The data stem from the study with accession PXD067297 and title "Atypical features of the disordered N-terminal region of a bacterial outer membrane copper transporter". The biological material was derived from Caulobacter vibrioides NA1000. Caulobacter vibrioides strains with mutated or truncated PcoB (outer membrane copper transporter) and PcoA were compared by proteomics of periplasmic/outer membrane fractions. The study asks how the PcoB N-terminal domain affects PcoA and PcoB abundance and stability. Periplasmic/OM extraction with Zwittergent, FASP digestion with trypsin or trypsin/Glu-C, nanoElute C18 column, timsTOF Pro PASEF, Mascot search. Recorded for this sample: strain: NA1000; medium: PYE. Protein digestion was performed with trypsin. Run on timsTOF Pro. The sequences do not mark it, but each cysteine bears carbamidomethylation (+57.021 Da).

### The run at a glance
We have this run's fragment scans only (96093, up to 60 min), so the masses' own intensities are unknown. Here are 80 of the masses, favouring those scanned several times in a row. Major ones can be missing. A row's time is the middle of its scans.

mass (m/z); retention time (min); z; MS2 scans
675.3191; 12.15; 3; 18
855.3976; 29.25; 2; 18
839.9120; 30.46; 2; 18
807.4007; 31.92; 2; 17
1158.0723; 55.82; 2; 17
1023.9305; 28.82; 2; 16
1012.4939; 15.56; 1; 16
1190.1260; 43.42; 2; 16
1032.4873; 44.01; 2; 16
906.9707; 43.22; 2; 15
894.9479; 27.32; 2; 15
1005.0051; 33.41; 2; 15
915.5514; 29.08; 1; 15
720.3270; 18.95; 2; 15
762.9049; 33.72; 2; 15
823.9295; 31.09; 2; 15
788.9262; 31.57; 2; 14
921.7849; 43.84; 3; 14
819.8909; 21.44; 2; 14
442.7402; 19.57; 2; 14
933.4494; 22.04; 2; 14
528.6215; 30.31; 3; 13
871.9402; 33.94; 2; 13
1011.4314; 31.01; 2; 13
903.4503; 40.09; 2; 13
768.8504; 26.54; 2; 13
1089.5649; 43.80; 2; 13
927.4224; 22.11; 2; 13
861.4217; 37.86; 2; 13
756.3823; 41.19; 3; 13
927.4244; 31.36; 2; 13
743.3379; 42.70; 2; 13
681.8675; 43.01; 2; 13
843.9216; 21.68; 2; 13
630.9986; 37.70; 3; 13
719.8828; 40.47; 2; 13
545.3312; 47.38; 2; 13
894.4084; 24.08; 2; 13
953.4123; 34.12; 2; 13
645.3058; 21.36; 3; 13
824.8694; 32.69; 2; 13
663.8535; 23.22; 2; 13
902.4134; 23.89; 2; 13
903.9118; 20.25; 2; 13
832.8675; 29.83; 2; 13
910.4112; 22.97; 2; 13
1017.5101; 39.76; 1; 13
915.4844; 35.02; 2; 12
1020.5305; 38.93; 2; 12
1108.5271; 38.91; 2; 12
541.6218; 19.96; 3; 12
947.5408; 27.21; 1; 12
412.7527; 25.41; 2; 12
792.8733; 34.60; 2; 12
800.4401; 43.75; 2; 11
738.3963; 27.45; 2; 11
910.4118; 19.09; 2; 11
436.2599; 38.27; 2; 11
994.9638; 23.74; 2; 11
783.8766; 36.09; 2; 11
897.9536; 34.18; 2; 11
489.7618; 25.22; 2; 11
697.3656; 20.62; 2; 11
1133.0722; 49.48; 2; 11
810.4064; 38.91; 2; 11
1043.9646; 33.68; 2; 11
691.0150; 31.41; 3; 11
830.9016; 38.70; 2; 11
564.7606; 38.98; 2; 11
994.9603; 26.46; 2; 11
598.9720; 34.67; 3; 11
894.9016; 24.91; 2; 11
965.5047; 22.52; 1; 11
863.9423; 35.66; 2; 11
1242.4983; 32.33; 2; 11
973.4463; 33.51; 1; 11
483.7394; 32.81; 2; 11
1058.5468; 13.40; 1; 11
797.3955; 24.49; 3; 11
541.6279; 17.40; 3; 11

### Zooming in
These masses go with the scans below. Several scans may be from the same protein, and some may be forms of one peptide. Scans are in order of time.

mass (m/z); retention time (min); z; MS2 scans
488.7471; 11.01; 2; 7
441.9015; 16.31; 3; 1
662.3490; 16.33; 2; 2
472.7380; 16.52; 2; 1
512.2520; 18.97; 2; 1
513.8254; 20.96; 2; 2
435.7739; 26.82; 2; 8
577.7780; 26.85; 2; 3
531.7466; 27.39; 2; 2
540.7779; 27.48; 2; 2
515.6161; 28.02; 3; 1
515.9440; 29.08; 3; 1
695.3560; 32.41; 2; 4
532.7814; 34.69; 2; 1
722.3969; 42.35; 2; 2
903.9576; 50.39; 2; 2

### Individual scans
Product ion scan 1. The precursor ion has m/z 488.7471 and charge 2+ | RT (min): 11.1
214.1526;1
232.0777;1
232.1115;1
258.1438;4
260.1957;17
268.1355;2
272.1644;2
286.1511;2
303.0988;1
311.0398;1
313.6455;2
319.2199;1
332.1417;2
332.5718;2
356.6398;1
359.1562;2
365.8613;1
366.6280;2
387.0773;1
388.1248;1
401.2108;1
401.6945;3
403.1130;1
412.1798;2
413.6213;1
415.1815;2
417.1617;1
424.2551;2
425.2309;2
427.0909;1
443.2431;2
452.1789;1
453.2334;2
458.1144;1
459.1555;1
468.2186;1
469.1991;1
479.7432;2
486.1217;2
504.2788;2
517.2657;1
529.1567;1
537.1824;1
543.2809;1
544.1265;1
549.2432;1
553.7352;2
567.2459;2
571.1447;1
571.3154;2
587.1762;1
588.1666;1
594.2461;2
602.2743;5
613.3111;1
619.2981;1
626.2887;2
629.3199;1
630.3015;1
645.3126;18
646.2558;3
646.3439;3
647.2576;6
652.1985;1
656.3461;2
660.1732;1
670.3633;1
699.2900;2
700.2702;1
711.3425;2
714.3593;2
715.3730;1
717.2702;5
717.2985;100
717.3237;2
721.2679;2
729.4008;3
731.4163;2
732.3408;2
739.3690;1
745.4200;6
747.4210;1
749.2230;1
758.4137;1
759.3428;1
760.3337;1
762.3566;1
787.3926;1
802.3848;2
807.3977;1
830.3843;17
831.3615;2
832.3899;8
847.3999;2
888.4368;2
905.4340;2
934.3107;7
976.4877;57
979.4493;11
Rank 1: ACVRDDIK (very strong)
From: Hpt domain-containing protein (CCNA_01278, A0A0H3C6Y4)
Peak labels: y2 +IK 260.1957 | y5 +RDD 646.3439 | y6 +V 745.4200 | y7 +C 905.4340 | y7++ 453.2334 | b2 +AC 232.0777 | b5 +VRD 602.2743 | b6 +D 717.2985 | b6++ 359.1562 | b7 +I 830.3843 | y5-NH3 629.3199 | y7-NH3 888.4368 | b6-H2O 699.2900 | b6-NH3 700.2702 | a7 802.3848 | p-H2O++ 479.7432 | p 976.4877

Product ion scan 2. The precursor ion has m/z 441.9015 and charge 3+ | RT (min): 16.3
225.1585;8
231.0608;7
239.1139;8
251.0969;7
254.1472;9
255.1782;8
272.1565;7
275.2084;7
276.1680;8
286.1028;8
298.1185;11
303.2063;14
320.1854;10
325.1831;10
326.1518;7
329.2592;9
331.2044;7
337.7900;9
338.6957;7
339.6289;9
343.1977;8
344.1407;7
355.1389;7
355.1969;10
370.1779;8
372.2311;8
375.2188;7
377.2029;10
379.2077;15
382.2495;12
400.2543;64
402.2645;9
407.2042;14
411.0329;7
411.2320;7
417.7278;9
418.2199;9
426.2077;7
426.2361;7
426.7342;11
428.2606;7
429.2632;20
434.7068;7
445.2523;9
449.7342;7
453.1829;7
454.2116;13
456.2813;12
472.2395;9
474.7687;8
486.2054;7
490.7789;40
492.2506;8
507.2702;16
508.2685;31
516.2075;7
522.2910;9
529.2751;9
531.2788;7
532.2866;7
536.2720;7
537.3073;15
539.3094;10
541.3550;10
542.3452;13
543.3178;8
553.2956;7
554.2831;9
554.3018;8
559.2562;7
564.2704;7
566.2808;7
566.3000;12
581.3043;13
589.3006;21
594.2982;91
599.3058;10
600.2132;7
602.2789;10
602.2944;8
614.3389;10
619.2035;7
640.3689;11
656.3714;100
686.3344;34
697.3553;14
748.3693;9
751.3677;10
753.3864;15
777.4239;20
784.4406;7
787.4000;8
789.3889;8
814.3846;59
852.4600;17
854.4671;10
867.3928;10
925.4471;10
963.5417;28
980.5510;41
Rank 1: DDIKVDTHPVGK (very strong)
From: Hpt domain-containing protein (CCNA_01278, A0A0H3C6Y4)
Peak labels: y3 +VGK 303.2063 | y4 +P 400.2543 | y5 +H 537.3073 | y7 +DT 753.3864 | y7++ 377.2029 | y8 +V 852.4600 | y8++ 426.7342 | y9 +K 980.5510 | y9++ 490.7789 | b2 +DD 231.0608 | b3 +I 344.1407 | b4 +K 472.2395 | b6 +VD 686.3344 | b11++ 589.3006 | y8-H2O++ 417.7278 | y8-NH3++ 418.2199 | y9-NH3 963.5417 | b5-H2O 553.2956 | b5-NH3 554.2831 | b8-NH3++ 454.2116 | internal PVG 254.1472
Further peaks fit a co-eluting peptide: VKDLPGVR, charge 2, m/z 442.27; its peaks: b3 343.1977 | y4 428.2606 | b4 456.2813 | y6 656.3714

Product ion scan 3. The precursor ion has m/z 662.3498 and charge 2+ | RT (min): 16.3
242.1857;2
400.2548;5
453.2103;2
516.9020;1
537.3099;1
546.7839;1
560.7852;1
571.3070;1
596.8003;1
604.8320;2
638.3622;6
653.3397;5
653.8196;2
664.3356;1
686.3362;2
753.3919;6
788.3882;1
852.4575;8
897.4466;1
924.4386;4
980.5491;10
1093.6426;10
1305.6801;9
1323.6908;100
Same neutral mass as scan 2, at another charge and at about the same time. Recurring here: scan 2's b6, y4, y5, y7, y8 and y9.
Rank 1: DDIKVDTHPVGK (very strong)
From: Hpt domain-containing protein (CCNA_01278, A0A0H3C6Y4)
Peak labels: y4 400.2548 | y5 +H 537.3099 | y6 +T 638.3622 | y7 +D 753.3919 | y8 +V 852.4575 | y9 +K 980.5491 | y10 +I 1093.6426 | y11++ +D 604.8320 | b5 571.3070 | b6 +D 686.3362 | b8 +TH 924.4386 | b10++ +PV 560.7852 | p-H2O++ 653.3397 | p 1323.6908 | internal VDTH 453.2103

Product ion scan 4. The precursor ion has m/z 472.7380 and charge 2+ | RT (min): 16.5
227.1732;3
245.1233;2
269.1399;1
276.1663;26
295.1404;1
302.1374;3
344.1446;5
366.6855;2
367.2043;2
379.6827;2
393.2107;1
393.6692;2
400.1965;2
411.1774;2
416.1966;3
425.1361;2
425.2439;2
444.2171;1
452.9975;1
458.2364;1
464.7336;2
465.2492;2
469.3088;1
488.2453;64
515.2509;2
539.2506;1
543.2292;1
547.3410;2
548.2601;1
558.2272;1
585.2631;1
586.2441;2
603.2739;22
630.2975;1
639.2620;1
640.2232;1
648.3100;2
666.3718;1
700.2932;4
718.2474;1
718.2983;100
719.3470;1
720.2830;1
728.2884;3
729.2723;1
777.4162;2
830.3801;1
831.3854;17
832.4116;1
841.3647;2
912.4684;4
Rank 1: LIDDPDTR (very strong)
From: Hpt domain-containing protein (CCNA_01278, A0A0H3C6Y4)
Peak labels: y2 +TR 276.1663 | y4 +PD 488.2453 | y5 +D 603.2739 | y5++ 302.1374 | y6 +D 718.2983 | y7 +I 831.3854 | y7++ 416.1966 | b2 +LI 227.1732 | y5-H2O 585.2631 | y5-NH3 586.2441 | y6-H2O 700.2932 | internal IDD 344.1446

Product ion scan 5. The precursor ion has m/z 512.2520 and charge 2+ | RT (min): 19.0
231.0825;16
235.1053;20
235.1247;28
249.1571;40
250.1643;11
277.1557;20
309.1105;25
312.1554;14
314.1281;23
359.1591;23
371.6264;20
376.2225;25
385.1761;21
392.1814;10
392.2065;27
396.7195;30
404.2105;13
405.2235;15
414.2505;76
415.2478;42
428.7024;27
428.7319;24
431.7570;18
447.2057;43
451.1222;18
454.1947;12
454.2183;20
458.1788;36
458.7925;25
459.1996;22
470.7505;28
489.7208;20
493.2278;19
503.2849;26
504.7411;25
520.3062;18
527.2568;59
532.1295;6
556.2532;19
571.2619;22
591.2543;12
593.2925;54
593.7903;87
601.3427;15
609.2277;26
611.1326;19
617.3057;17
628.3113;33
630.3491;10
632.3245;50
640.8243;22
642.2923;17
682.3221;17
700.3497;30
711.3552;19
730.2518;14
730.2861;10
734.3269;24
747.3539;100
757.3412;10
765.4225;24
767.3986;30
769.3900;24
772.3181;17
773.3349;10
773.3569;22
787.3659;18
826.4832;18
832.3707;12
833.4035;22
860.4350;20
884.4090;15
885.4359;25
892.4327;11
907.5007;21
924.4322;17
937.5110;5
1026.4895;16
Rank 1: YLDEVGAEK (strong)
From: Probable flagellum biosynthesis repressor protein FlbT (flbT, B8H5S2)
Peak labels: y4 404.2105 | y5 +V 503.2849 | y6 +E 632.3245 | y7 +D 747.3539 | y8 +L 860.4350 | b2 +YL 277.1557 | b3 +D 392.1814 | a2 249.1571

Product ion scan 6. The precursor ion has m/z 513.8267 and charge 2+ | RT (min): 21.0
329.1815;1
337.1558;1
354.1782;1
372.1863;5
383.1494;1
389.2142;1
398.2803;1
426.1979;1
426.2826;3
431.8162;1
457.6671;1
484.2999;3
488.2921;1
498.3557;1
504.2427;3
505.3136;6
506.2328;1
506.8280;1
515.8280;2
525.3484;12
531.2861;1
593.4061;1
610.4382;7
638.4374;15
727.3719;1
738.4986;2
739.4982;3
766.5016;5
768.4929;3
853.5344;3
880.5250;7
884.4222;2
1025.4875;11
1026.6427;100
Rank 1: RGVLVLQNK (very strong)
From: Probable flagellum biosynthesis repressor protein FlbT (flbT, B8H5S2)
Peak labels: y3 +QNK 389.2142 | b4 426.2826 | b5 +V 525.3484 | b6 +L 638.4374 | b7 +Q 766.5016 | b8 +N 880.5250 | y3-NH3 372.1863 | a6 610.4382 | a7 738.4986 | p-NH3++ 505.3136 | p 1026.6427

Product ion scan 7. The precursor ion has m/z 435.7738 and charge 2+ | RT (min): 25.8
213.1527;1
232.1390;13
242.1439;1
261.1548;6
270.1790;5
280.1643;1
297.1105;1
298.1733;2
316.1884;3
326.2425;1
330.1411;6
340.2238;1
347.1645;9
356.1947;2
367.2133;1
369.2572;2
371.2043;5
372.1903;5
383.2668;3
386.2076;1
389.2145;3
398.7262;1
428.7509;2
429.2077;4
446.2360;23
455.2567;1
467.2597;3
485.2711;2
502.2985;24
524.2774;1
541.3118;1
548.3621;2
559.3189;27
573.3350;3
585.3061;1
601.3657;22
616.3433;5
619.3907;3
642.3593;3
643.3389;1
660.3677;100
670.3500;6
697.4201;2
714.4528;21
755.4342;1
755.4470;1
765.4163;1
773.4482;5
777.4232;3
Rank 1: GVLVLQNK (very strong)
From: Probable flagellum biosynthesis repressor protein FlbT (flbT, B8H5S2)
Peak labels: y2 +NK 261.1548 | y3 +Q 389.2145 | y4 +L 502.2985 | y5 +V 601.3657 | y6 +L 714.4528 | b3 +GVL 270.1790 | y3-H2O 371.2043 | y3-NH3 372.1903 | y4-NH3 485.2711 | y6-NH3 697.4201 | internal LVL 326.2425 | internal LQN 356.1947

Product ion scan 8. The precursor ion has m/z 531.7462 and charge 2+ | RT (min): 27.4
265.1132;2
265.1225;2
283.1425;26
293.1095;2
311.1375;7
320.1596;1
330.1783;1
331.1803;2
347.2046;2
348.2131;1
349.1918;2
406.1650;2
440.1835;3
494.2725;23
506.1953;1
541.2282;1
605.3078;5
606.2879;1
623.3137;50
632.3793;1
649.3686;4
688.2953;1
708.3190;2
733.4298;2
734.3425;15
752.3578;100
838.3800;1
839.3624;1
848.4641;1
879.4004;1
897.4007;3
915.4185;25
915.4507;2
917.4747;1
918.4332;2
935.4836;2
Rank 1: FYEEFATR (very strong)
From: Probable flagellum biosynthesis repressor protein FlbT (flbT, B8H5S2)
Peak labels: y3 +ATR 347.2046 | y4 +F 494.2725 | y5 +E 623.3137 | y6 +E 752.3578 | y7 +Y 915.4185 | b2 +FY 311.1375 | b3 +E 440.1835 | y3-NH3 330.1783 | y5-H2O 605.3078 | y5-NH3 606.2879 | y6-H2O 734.3425 | y7-H2O 897.4007 | a2 283.1425 | internal FAT 320.1596

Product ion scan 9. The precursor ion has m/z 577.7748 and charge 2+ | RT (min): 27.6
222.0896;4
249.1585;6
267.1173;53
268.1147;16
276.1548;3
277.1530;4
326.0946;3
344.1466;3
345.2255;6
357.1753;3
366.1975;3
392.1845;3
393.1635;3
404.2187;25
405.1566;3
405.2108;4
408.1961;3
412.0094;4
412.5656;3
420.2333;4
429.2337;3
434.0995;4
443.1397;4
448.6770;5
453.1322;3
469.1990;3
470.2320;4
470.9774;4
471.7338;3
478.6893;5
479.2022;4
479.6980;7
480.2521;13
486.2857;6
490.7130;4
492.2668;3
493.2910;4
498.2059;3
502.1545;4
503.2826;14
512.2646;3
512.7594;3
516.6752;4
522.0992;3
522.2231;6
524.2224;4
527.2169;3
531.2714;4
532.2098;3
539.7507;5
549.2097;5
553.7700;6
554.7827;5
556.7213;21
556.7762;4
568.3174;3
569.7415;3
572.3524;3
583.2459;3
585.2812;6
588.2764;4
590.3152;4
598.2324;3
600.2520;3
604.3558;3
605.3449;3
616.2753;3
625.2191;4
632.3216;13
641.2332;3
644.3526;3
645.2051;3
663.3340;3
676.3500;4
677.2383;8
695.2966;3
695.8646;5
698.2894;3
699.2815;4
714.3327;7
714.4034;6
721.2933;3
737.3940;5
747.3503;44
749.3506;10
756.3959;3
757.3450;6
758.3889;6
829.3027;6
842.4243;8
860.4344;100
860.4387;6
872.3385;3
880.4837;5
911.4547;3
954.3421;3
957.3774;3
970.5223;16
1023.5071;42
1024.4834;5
Compared with scan 5, this peptide measures about 131.05 Da heavier. The peaks in common include that scan's y4, y5, y6, y7 and y8. Moved by the same mass: scan 5's b2 to 408.1961 (b3 here).
Rank 1: MYLDEVGAEK (very strong)
From: Probable flagellum biosynthesis repressor protein FlbT (flbT, B8H5S2)
Peak labels: y2 +EK 276.1548 | y4 +GA 404.2187 | y5 +V 503.2826 | y6 +E 632.3216 | y7 +D 747.3503 | y8 +L 860.4344 | y9 +Y 1023.5071 | b3 +MYL 408.1961 | y8-H2O 842.4243 | a2 267.1173 | internal YL-CO 249.1585 | internal YL 277.1530 | internal DEV 344.1466 | internal EVGA 357.1753 | internal YLD 392.1845

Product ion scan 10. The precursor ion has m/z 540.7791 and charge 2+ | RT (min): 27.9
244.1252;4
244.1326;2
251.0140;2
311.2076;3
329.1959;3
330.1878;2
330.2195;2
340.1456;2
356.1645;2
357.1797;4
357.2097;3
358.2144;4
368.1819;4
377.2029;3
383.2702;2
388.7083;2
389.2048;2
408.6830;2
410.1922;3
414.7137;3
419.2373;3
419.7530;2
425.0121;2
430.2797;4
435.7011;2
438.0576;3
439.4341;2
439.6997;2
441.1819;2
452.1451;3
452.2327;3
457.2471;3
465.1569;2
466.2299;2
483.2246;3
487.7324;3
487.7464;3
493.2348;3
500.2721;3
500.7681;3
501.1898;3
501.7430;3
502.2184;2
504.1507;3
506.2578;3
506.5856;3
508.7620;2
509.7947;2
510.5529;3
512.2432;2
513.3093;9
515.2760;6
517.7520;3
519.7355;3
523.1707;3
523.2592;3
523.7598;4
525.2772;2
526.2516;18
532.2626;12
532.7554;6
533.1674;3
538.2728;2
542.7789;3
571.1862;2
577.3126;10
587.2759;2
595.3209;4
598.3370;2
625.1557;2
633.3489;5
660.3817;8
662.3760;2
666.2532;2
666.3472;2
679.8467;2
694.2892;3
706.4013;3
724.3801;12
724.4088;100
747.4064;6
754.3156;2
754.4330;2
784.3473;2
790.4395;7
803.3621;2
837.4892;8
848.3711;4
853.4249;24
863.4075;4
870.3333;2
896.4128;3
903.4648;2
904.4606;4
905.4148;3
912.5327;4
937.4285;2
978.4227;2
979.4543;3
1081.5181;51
Rank 1: LNEFM(+15.99)GVVR (strong)
From: Probable flagellum biosynthesis repressor protein FlbT (flbT, B8H5S2)
Peak labels: y4 430.2797 | y5 +M(+15.99) 577.3126 | y6 +F 724.3801 | y7 +E 853.4249 | b3 +LNE 357.1797 | y6-CH4SO 660.3817 | y8-CH4SO 903.4648 | b3-NH3 340.1456 | p-NH3++ 532.2626

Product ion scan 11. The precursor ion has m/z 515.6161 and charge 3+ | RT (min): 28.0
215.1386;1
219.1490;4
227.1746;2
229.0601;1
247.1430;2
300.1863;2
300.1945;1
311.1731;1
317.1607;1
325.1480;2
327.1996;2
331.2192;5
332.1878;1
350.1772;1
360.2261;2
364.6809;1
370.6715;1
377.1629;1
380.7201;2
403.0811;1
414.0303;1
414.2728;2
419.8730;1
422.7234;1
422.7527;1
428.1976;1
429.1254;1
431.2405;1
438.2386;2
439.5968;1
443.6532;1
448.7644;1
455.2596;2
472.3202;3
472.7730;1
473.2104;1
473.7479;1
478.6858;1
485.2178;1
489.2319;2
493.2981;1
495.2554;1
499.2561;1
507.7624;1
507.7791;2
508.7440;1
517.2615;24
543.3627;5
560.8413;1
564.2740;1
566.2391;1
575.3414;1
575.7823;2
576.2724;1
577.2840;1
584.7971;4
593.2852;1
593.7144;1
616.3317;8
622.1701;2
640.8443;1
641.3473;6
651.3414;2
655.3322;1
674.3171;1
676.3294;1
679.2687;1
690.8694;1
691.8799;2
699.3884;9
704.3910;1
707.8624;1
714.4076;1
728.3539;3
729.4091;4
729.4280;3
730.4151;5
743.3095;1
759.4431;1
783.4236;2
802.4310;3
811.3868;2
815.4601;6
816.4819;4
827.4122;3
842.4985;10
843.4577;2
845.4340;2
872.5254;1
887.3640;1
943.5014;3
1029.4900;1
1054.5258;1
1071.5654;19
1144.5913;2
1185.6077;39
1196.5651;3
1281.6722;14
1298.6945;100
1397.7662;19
Rank 1: FVLNGAVVQNGDRR (very strong)
From: Probable flagellum biosynthesis repressor protein FlbT (flbT, B8H5S2)
Peak labels: y2 +RR 331.2192 | y7++ 422.7234 | y8 +V 943.5014 | y9++ +A 507.7791 | y10 +G 1071.5654 | y11 +N 1185.6077 | y12 +L 1298.6945 | y13 +V 1397.7662 | y13++ 699.3884 | b2 +FV 247.1430 | b3 +L 360.2261 | y6-NH3 728.3539 | y6-NH3++ 364.6809 | y7-NH3 827.4122 | y9-NH3++ 499.2561 | y10-NH3 1054.5258 | y11-NH3++ 584.7971 | y12-NH3 1281.6722 | y12-H2O++ 640.8443 | y12-NH3++ 641.3473 | y13-NH3++ 690.8694 | a2 219.1490
Further peaks fit a co-eluting peptide: SVIIVPADSK, charge 2, m/z 514.80; its peaks: b3 300.1945 | y5 517.2615 | y6 616.3317 | y7 729.4091 | y8 842.4985

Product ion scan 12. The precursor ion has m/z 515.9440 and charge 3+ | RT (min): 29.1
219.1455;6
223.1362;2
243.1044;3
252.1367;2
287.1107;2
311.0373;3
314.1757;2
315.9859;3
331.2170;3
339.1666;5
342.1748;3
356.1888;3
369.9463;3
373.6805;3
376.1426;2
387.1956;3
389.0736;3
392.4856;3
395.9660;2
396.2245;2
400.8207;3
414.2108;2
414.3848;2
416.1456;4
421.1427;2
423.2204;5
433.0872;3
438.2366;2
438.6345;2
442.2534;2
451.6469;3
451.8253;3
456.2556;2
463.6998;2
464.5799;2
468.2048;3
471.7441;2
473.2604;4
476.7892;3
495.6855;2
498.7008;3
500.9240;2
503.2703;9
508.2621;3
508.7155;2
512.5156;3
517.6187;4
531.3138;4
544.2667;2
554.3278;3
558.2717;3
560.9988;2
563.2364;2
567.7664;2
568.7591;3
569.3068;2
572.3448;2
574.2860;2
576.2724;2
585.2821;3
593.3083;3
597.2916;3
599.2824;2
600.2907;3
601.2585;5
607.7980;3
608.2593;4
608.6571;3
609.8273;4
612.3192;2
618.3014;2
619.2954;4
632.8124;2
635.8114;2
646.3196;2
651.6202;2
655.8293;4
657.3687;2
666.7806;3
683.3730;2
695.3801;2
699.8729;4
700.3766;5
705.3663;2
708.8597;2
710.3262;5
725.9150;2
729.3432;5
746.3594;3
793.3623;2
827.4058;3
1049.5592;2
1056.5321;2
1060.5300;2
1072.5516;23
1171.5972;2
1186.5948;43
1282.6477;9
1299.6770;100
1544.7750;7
Against scan 11, this peptide measures about 0.98 Da heavier. The peaks in common include scan 11's y2. Shifted by that mass, divided by the ion's charge: scan 11's y7++ to 423.2204, y9++ to 508.2621, y10 to 1072.5516, y11 to 1186.5948, y12 to 1299.6770.
Rank 1: FVLNGAVVQN(+0.98)GDRR (very strong)
From: Probable flagellum biosynthesis repressor protein FlbT (flbT, B8H5S2)
Peak labels: y2 +RR 331.2170 | y4 +GD 503.2703 | y4++ 252.1367 | y5 +N(+0.98) 618.3014 | y6 +Q 746.3594 | y6++ 373.6805 | y7++ +V 423.2204 | y9++ +AV 508.2621 | y10 +G 1072.5516 | y11 +N 1186.5948 | y12 +L 1299.6770 | y13++ +V 699.8729 | y5-H2O 600.2907 | y5-NH3 601.2585 | y7-H2O 827.4058 | y7-H2O++ 414.2108 | y11-NH3++ 585.2821 | y12-NH3 1282.6477 | b4-H2O 456.2556 | a2 219.1455 | internal NGAV 342.1748 | y13++ iso1 700.3766

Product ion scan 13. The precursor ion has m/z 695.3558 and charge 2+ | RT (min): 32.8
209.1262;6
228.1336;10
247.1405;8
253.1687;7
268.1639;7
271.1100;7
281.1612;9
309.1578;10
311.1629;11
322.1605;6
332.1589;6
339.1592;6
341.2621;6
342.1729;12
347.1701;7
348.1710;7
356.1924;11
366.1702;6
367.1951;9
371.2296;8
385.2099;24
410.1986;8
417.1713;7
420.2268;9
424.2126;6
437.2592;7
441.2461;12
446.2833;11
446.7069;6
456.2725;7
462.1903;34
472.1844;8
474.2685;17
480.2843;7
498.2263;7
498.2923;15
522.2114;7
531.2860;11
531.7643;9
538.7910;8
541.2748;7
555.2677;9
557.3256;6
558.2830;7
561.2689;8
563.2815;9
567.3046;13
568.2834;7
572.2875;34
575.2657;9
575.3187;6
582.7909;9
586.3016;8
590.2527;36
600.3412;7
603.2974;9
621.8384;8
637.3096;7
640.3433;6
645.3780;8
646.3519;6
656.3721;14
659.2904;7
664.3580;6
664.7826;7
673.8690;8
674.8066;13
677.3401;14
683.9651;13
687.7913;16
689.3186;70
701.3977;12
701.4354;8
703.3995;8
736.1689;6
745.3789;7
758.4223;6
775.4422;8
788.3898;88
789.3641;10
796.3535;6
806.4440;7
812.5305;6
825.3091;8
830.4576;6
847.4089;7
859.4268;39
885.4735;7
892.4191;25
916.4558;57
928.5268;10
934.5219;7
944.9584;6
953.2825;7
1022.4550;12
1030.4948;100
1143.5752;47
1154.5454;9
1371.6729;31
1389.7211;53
Compared with scan 12, this peptide measures about 156.11 Da lighter. Shifted by that mass: scan 12's y5 to 462.1903 (y4 here), y6 to 590.2527 (y5 here), y10 to 916.4558 (y9 here), y11 to 1030.4948 (y10 here), y12 to 1143.5752 (y11 here).
Rank 1: FVLNGAVVQN(+0.98)GDR (very strong)
From: Probable flagellum biosynthesis repressor protein FlbT (flbT, B8H5S2)
Peak labels: y3 +GDR 347.1701 | y4 +N(+0.98) 462.1903 | y5 +Q 590.2527 | y6 +V 689.3186 | y7 +V 788.3898 | y8 +A 859.4268 | y9 +G 916.4558 | y10 +N 1030.4948 | y11 +L 1143.5752 | y11++ 572.2875 | b2 +FV 247.1405 | b4 +LN 474.2685 | b5 +G 531.2860 | b7 +AV 701.3977 | b9 +VQ 928.5268 | y11-H2O++ 563.2815 | p 1389.7211 | internal LN 228.1336 | internal LNGA 356.1924

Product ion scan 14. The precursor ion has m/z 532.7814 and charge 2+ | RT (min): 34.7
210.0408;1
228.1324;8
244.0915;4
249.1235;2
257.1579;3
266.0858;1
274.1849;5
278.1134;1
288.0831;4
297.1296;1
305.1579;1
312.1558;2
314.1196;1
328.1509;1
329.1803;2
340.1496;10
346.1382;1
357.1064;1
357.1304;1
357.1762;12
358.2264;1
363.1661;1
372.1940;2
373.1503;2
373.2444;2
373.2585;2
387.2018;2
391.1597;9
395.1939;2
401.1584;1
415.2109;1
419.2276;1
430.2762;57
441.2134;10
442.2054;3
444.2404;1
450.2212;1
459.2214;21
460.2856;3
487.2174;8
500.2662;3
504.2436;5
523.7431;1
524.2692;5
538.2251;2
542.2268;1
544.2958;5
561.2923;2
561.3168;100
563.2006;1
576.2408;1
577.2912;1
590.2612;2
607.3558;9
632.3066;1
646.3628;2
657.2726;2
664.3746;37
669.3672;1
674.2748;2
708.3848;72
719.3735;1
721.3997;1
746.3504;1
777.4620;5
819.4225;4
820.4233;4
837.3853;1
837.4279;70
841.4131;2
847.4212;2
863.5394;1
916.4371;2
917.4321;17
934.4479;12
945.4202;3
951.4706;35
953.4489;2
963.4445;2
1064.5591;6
Against scan 10, the neutral mass is about 16.00 Da lighter. Recurring here: scan 10's b3 and y4. Shifted by that mass: that scan's y5 to 561.3168, y6 to 708.3848, y7 to 837.4279.
Rank 1: LNEFMGVVR (very strong)
From: Probable flagellum biosynthesis repressor protein FlbT (flbT, B8H5S2)
Peak labels: y2 +VR 274.1849 | y3 +V 373.2585 | y4 +G 430.2762 | y5 +M 561.3168 | y6 +F 708.3848 | y7 +E 837.4279 | y8 +N 951.4706 | b2 +LN 228.1324 | b3 +E 357.1762 | b4 +F 504.2436 | y2-NH3 257.1579 | y5-NH3 544.2958 | y7-H2O 819.4225 | y8-NH3 934.4479 | b3-NH3 340.1496 | b4-NH3 487.2174 | a3 329.1803 | p-NH3++ 524.2692 | p 1064.5591 | internal NE 244.0915 | internal NEF-H2O 373.1503 | internal NEF 391.1597 | y7-H2O iso1 820.4233
Further peaks fit a co-eluting peptide: DGDIGFSVVR, charge 2, m/z 532.77; its peaks: b3 288.0831 | y4 460.2856 | y5 607.3558 | y6 664.3746 | y7 777.4620

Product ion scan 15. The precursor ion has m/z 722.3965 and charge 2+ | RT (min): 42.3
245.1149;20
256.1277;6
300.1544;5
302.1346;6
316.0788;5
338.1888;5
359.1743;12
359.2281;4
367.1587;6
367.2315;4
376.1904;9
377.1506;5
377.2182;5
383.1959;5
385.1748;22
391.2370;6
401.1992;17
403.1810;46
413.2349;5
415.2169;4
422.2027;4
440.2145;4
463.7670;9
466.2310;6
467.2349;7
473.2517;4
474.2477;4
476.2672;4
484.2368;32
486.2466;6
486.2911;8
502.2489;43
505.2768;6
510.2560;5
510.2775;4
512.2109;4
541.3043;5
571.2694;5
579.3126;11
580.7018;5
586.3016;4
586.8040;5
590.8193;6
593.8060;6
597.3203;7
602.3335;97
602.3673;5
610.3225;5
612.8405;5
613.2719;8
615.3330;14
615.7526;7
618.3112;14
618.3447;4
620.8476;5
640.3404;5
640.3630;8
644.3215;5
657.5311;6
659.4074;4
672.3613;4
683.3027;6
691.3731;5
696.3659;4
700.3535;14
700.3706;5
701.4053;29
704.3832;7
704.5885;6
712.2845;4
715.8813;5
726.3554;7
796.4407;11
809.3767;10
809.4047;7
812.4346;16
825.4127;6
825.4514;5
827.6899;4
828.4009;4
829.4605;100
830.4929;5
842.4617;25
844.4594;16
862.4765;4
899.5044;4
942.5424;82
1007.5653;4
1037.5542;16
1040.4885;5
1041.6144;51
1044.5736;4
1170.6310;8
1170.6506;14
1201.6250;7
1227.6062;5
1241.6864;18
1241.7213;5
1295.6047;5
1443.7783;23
Rank 1: TTAEVIQVPNMLK (very strong)
From: Hpt domain-containing protein (CCNA_01278, A0A0H3C6Y4)
Peak labels: y3 +MLK 391.2370 | y4 +N 505.2768 | y5 +P 602.3335 | y6 +V 701.4053 | y7 +Q 829.4605 | y8 +I 942.5424 | y9 +V 1041.6144 | y10 +E 1170.6506 | y11 +A 1241.6864 | b4 403.1810 | b5 +V 502.2489 | b6 +I 615.3330 | b8 +QV 842.4617 | y7-NH3 812.4346 | y11-NH3++ 612.8405 | b3-H2O 256.1277 | b4-H2O 385.1748 | b5-H2O 484.2368 | b6-H2O 597.3203 | b7-NH3 726.3554 | p 1443.7783 | internal AEV 300.1544 | internal TAE 302.1346 | internal NML 359.1743 | internal TAEV 401.1992

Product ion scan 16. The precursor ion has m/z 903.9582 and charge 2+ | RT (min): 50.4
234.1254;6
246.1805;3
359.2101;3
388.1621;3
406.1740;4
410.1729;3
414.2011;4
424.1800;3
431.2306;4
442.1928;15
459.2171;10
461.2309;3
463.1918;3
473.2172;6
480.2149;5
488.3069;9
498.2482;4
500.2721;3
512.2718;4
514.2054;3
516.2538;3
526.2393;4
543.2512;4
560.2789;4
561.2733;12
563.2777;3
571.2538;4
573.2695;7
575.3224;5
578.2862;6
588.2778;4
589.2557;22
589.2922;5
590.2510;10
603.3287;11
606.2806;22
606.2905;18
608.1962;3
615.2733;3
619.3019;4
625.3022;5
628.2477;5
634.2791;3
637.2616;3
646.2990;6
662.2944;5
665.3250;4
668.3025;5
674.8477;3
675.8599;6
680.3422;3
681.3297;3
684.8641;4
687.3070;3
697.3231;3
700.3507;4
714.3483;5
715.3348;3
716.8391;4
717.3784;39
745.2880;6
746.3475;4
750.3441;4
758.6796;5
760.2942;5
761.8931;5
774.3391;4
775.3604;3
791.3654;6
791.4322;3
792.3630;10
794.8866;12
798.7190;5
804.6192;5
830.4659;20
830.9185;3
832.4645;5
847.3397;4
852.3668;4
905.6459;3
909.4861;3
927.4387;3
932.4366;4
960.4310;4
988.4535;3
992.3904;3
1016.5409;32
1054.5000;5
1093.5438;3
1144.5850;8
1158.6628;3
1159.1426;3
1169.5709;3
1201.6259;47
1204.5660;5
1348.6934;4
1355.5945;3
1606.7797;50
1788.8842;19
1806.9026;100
Rank 1: SLSGNFGQWLNDEIVK (very strong)
From: Hpt domain-containing protein (CCNA_01278, A0A0H3C6Y4)
Peak labels: y2 +VK 246.1805 | y4 +EI 488.3069 | y5 +D 603.3287 | y6 +N 717.3784 | y7 +L 830.4659 | y8 +W 1016.5409 | y9 +Q 1144.5850 | y10 +G 1201.6259 | y11 +F 1348.6934 | y11++ 674.8477 | y14 +SGN 1606.7797 | b5 459.2171 | b6 +F 606.2905 | b8 +GQ 791.3654 | b11 +WLN 1204.5660 | y6-NH3 700.3507 | y14-H2O++ 794.8866 | b5-NH3 442.1928 | b6-H2O 588.2778 | b6-NH3 589.2557 | b8-NH3 774.3391 | b9-NH3 960.4310 | p 1806.9026 | internal SGNF 406.1740

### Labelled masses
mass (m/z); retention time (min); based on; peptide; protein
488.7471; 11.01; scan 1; ACVRDDIK; Hpt domain-containing protein (A0A0H3C6Y4)
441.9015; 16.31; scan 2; DDIKVDTHPVGK; Hpt domain-containing protein (A0A0H3C6Y4)
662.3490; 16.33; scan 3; DDIKVDTHPVGK; Hpt domain-containing protein (A0A0H3C6Y4)
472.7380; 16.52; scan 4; LIDDPDTR; Hpt domain-containing protein (A0A0H3C6Y4)
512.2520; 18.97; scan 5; YLDEVGAEK; flbT
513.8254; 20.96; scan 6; RGVLVLQNK; flbT
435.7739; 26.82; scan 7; GVLVLQNK; flbT
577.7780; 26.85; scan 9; MYLDEVGAEK; flbT
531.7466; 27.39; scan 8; FYEEFATR; flbT
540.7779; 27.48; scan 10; LNEFM(+15.99)GVVR; flbT
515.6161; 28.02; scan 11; FVLNGAVVQNGDRR; flbT
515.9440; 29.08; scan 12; FVLNGAVVQN(+0.98)GDRR; flbT
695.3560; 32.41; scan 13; FVLNGAVVQN(+0.98)GDR; flbT
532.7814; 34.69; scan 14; LNEFMGVVR; flbT
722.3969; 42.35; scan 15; TTAEVIQVPNMLK; Hpt domain-containing protein (A0A0H3C6Y4)
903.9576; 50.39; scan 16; SLSGNFGQWLNDEIVK; Hpt domain-containing protein (A0A0H3C6Y4)

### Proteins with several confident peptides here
- Scans 1, 2, 3, 4, 15 and 16: 5 peptides of Hpt domain-containing protein (CCNA_01278, A0A0H3C6Y4). These scans cover residues 5-17, 40-55, 105-112 and 129-144 of its 162 residues.
- Scans 5, 6, 7, 8, 9, 10, 11, 12, 13 and 14: 8 peptides of Probable flagellum biosynthesis repressor protein FlbT (flbT, B8H5S2). These scans cover residues 13-34 and 63-89 of its 141 residues.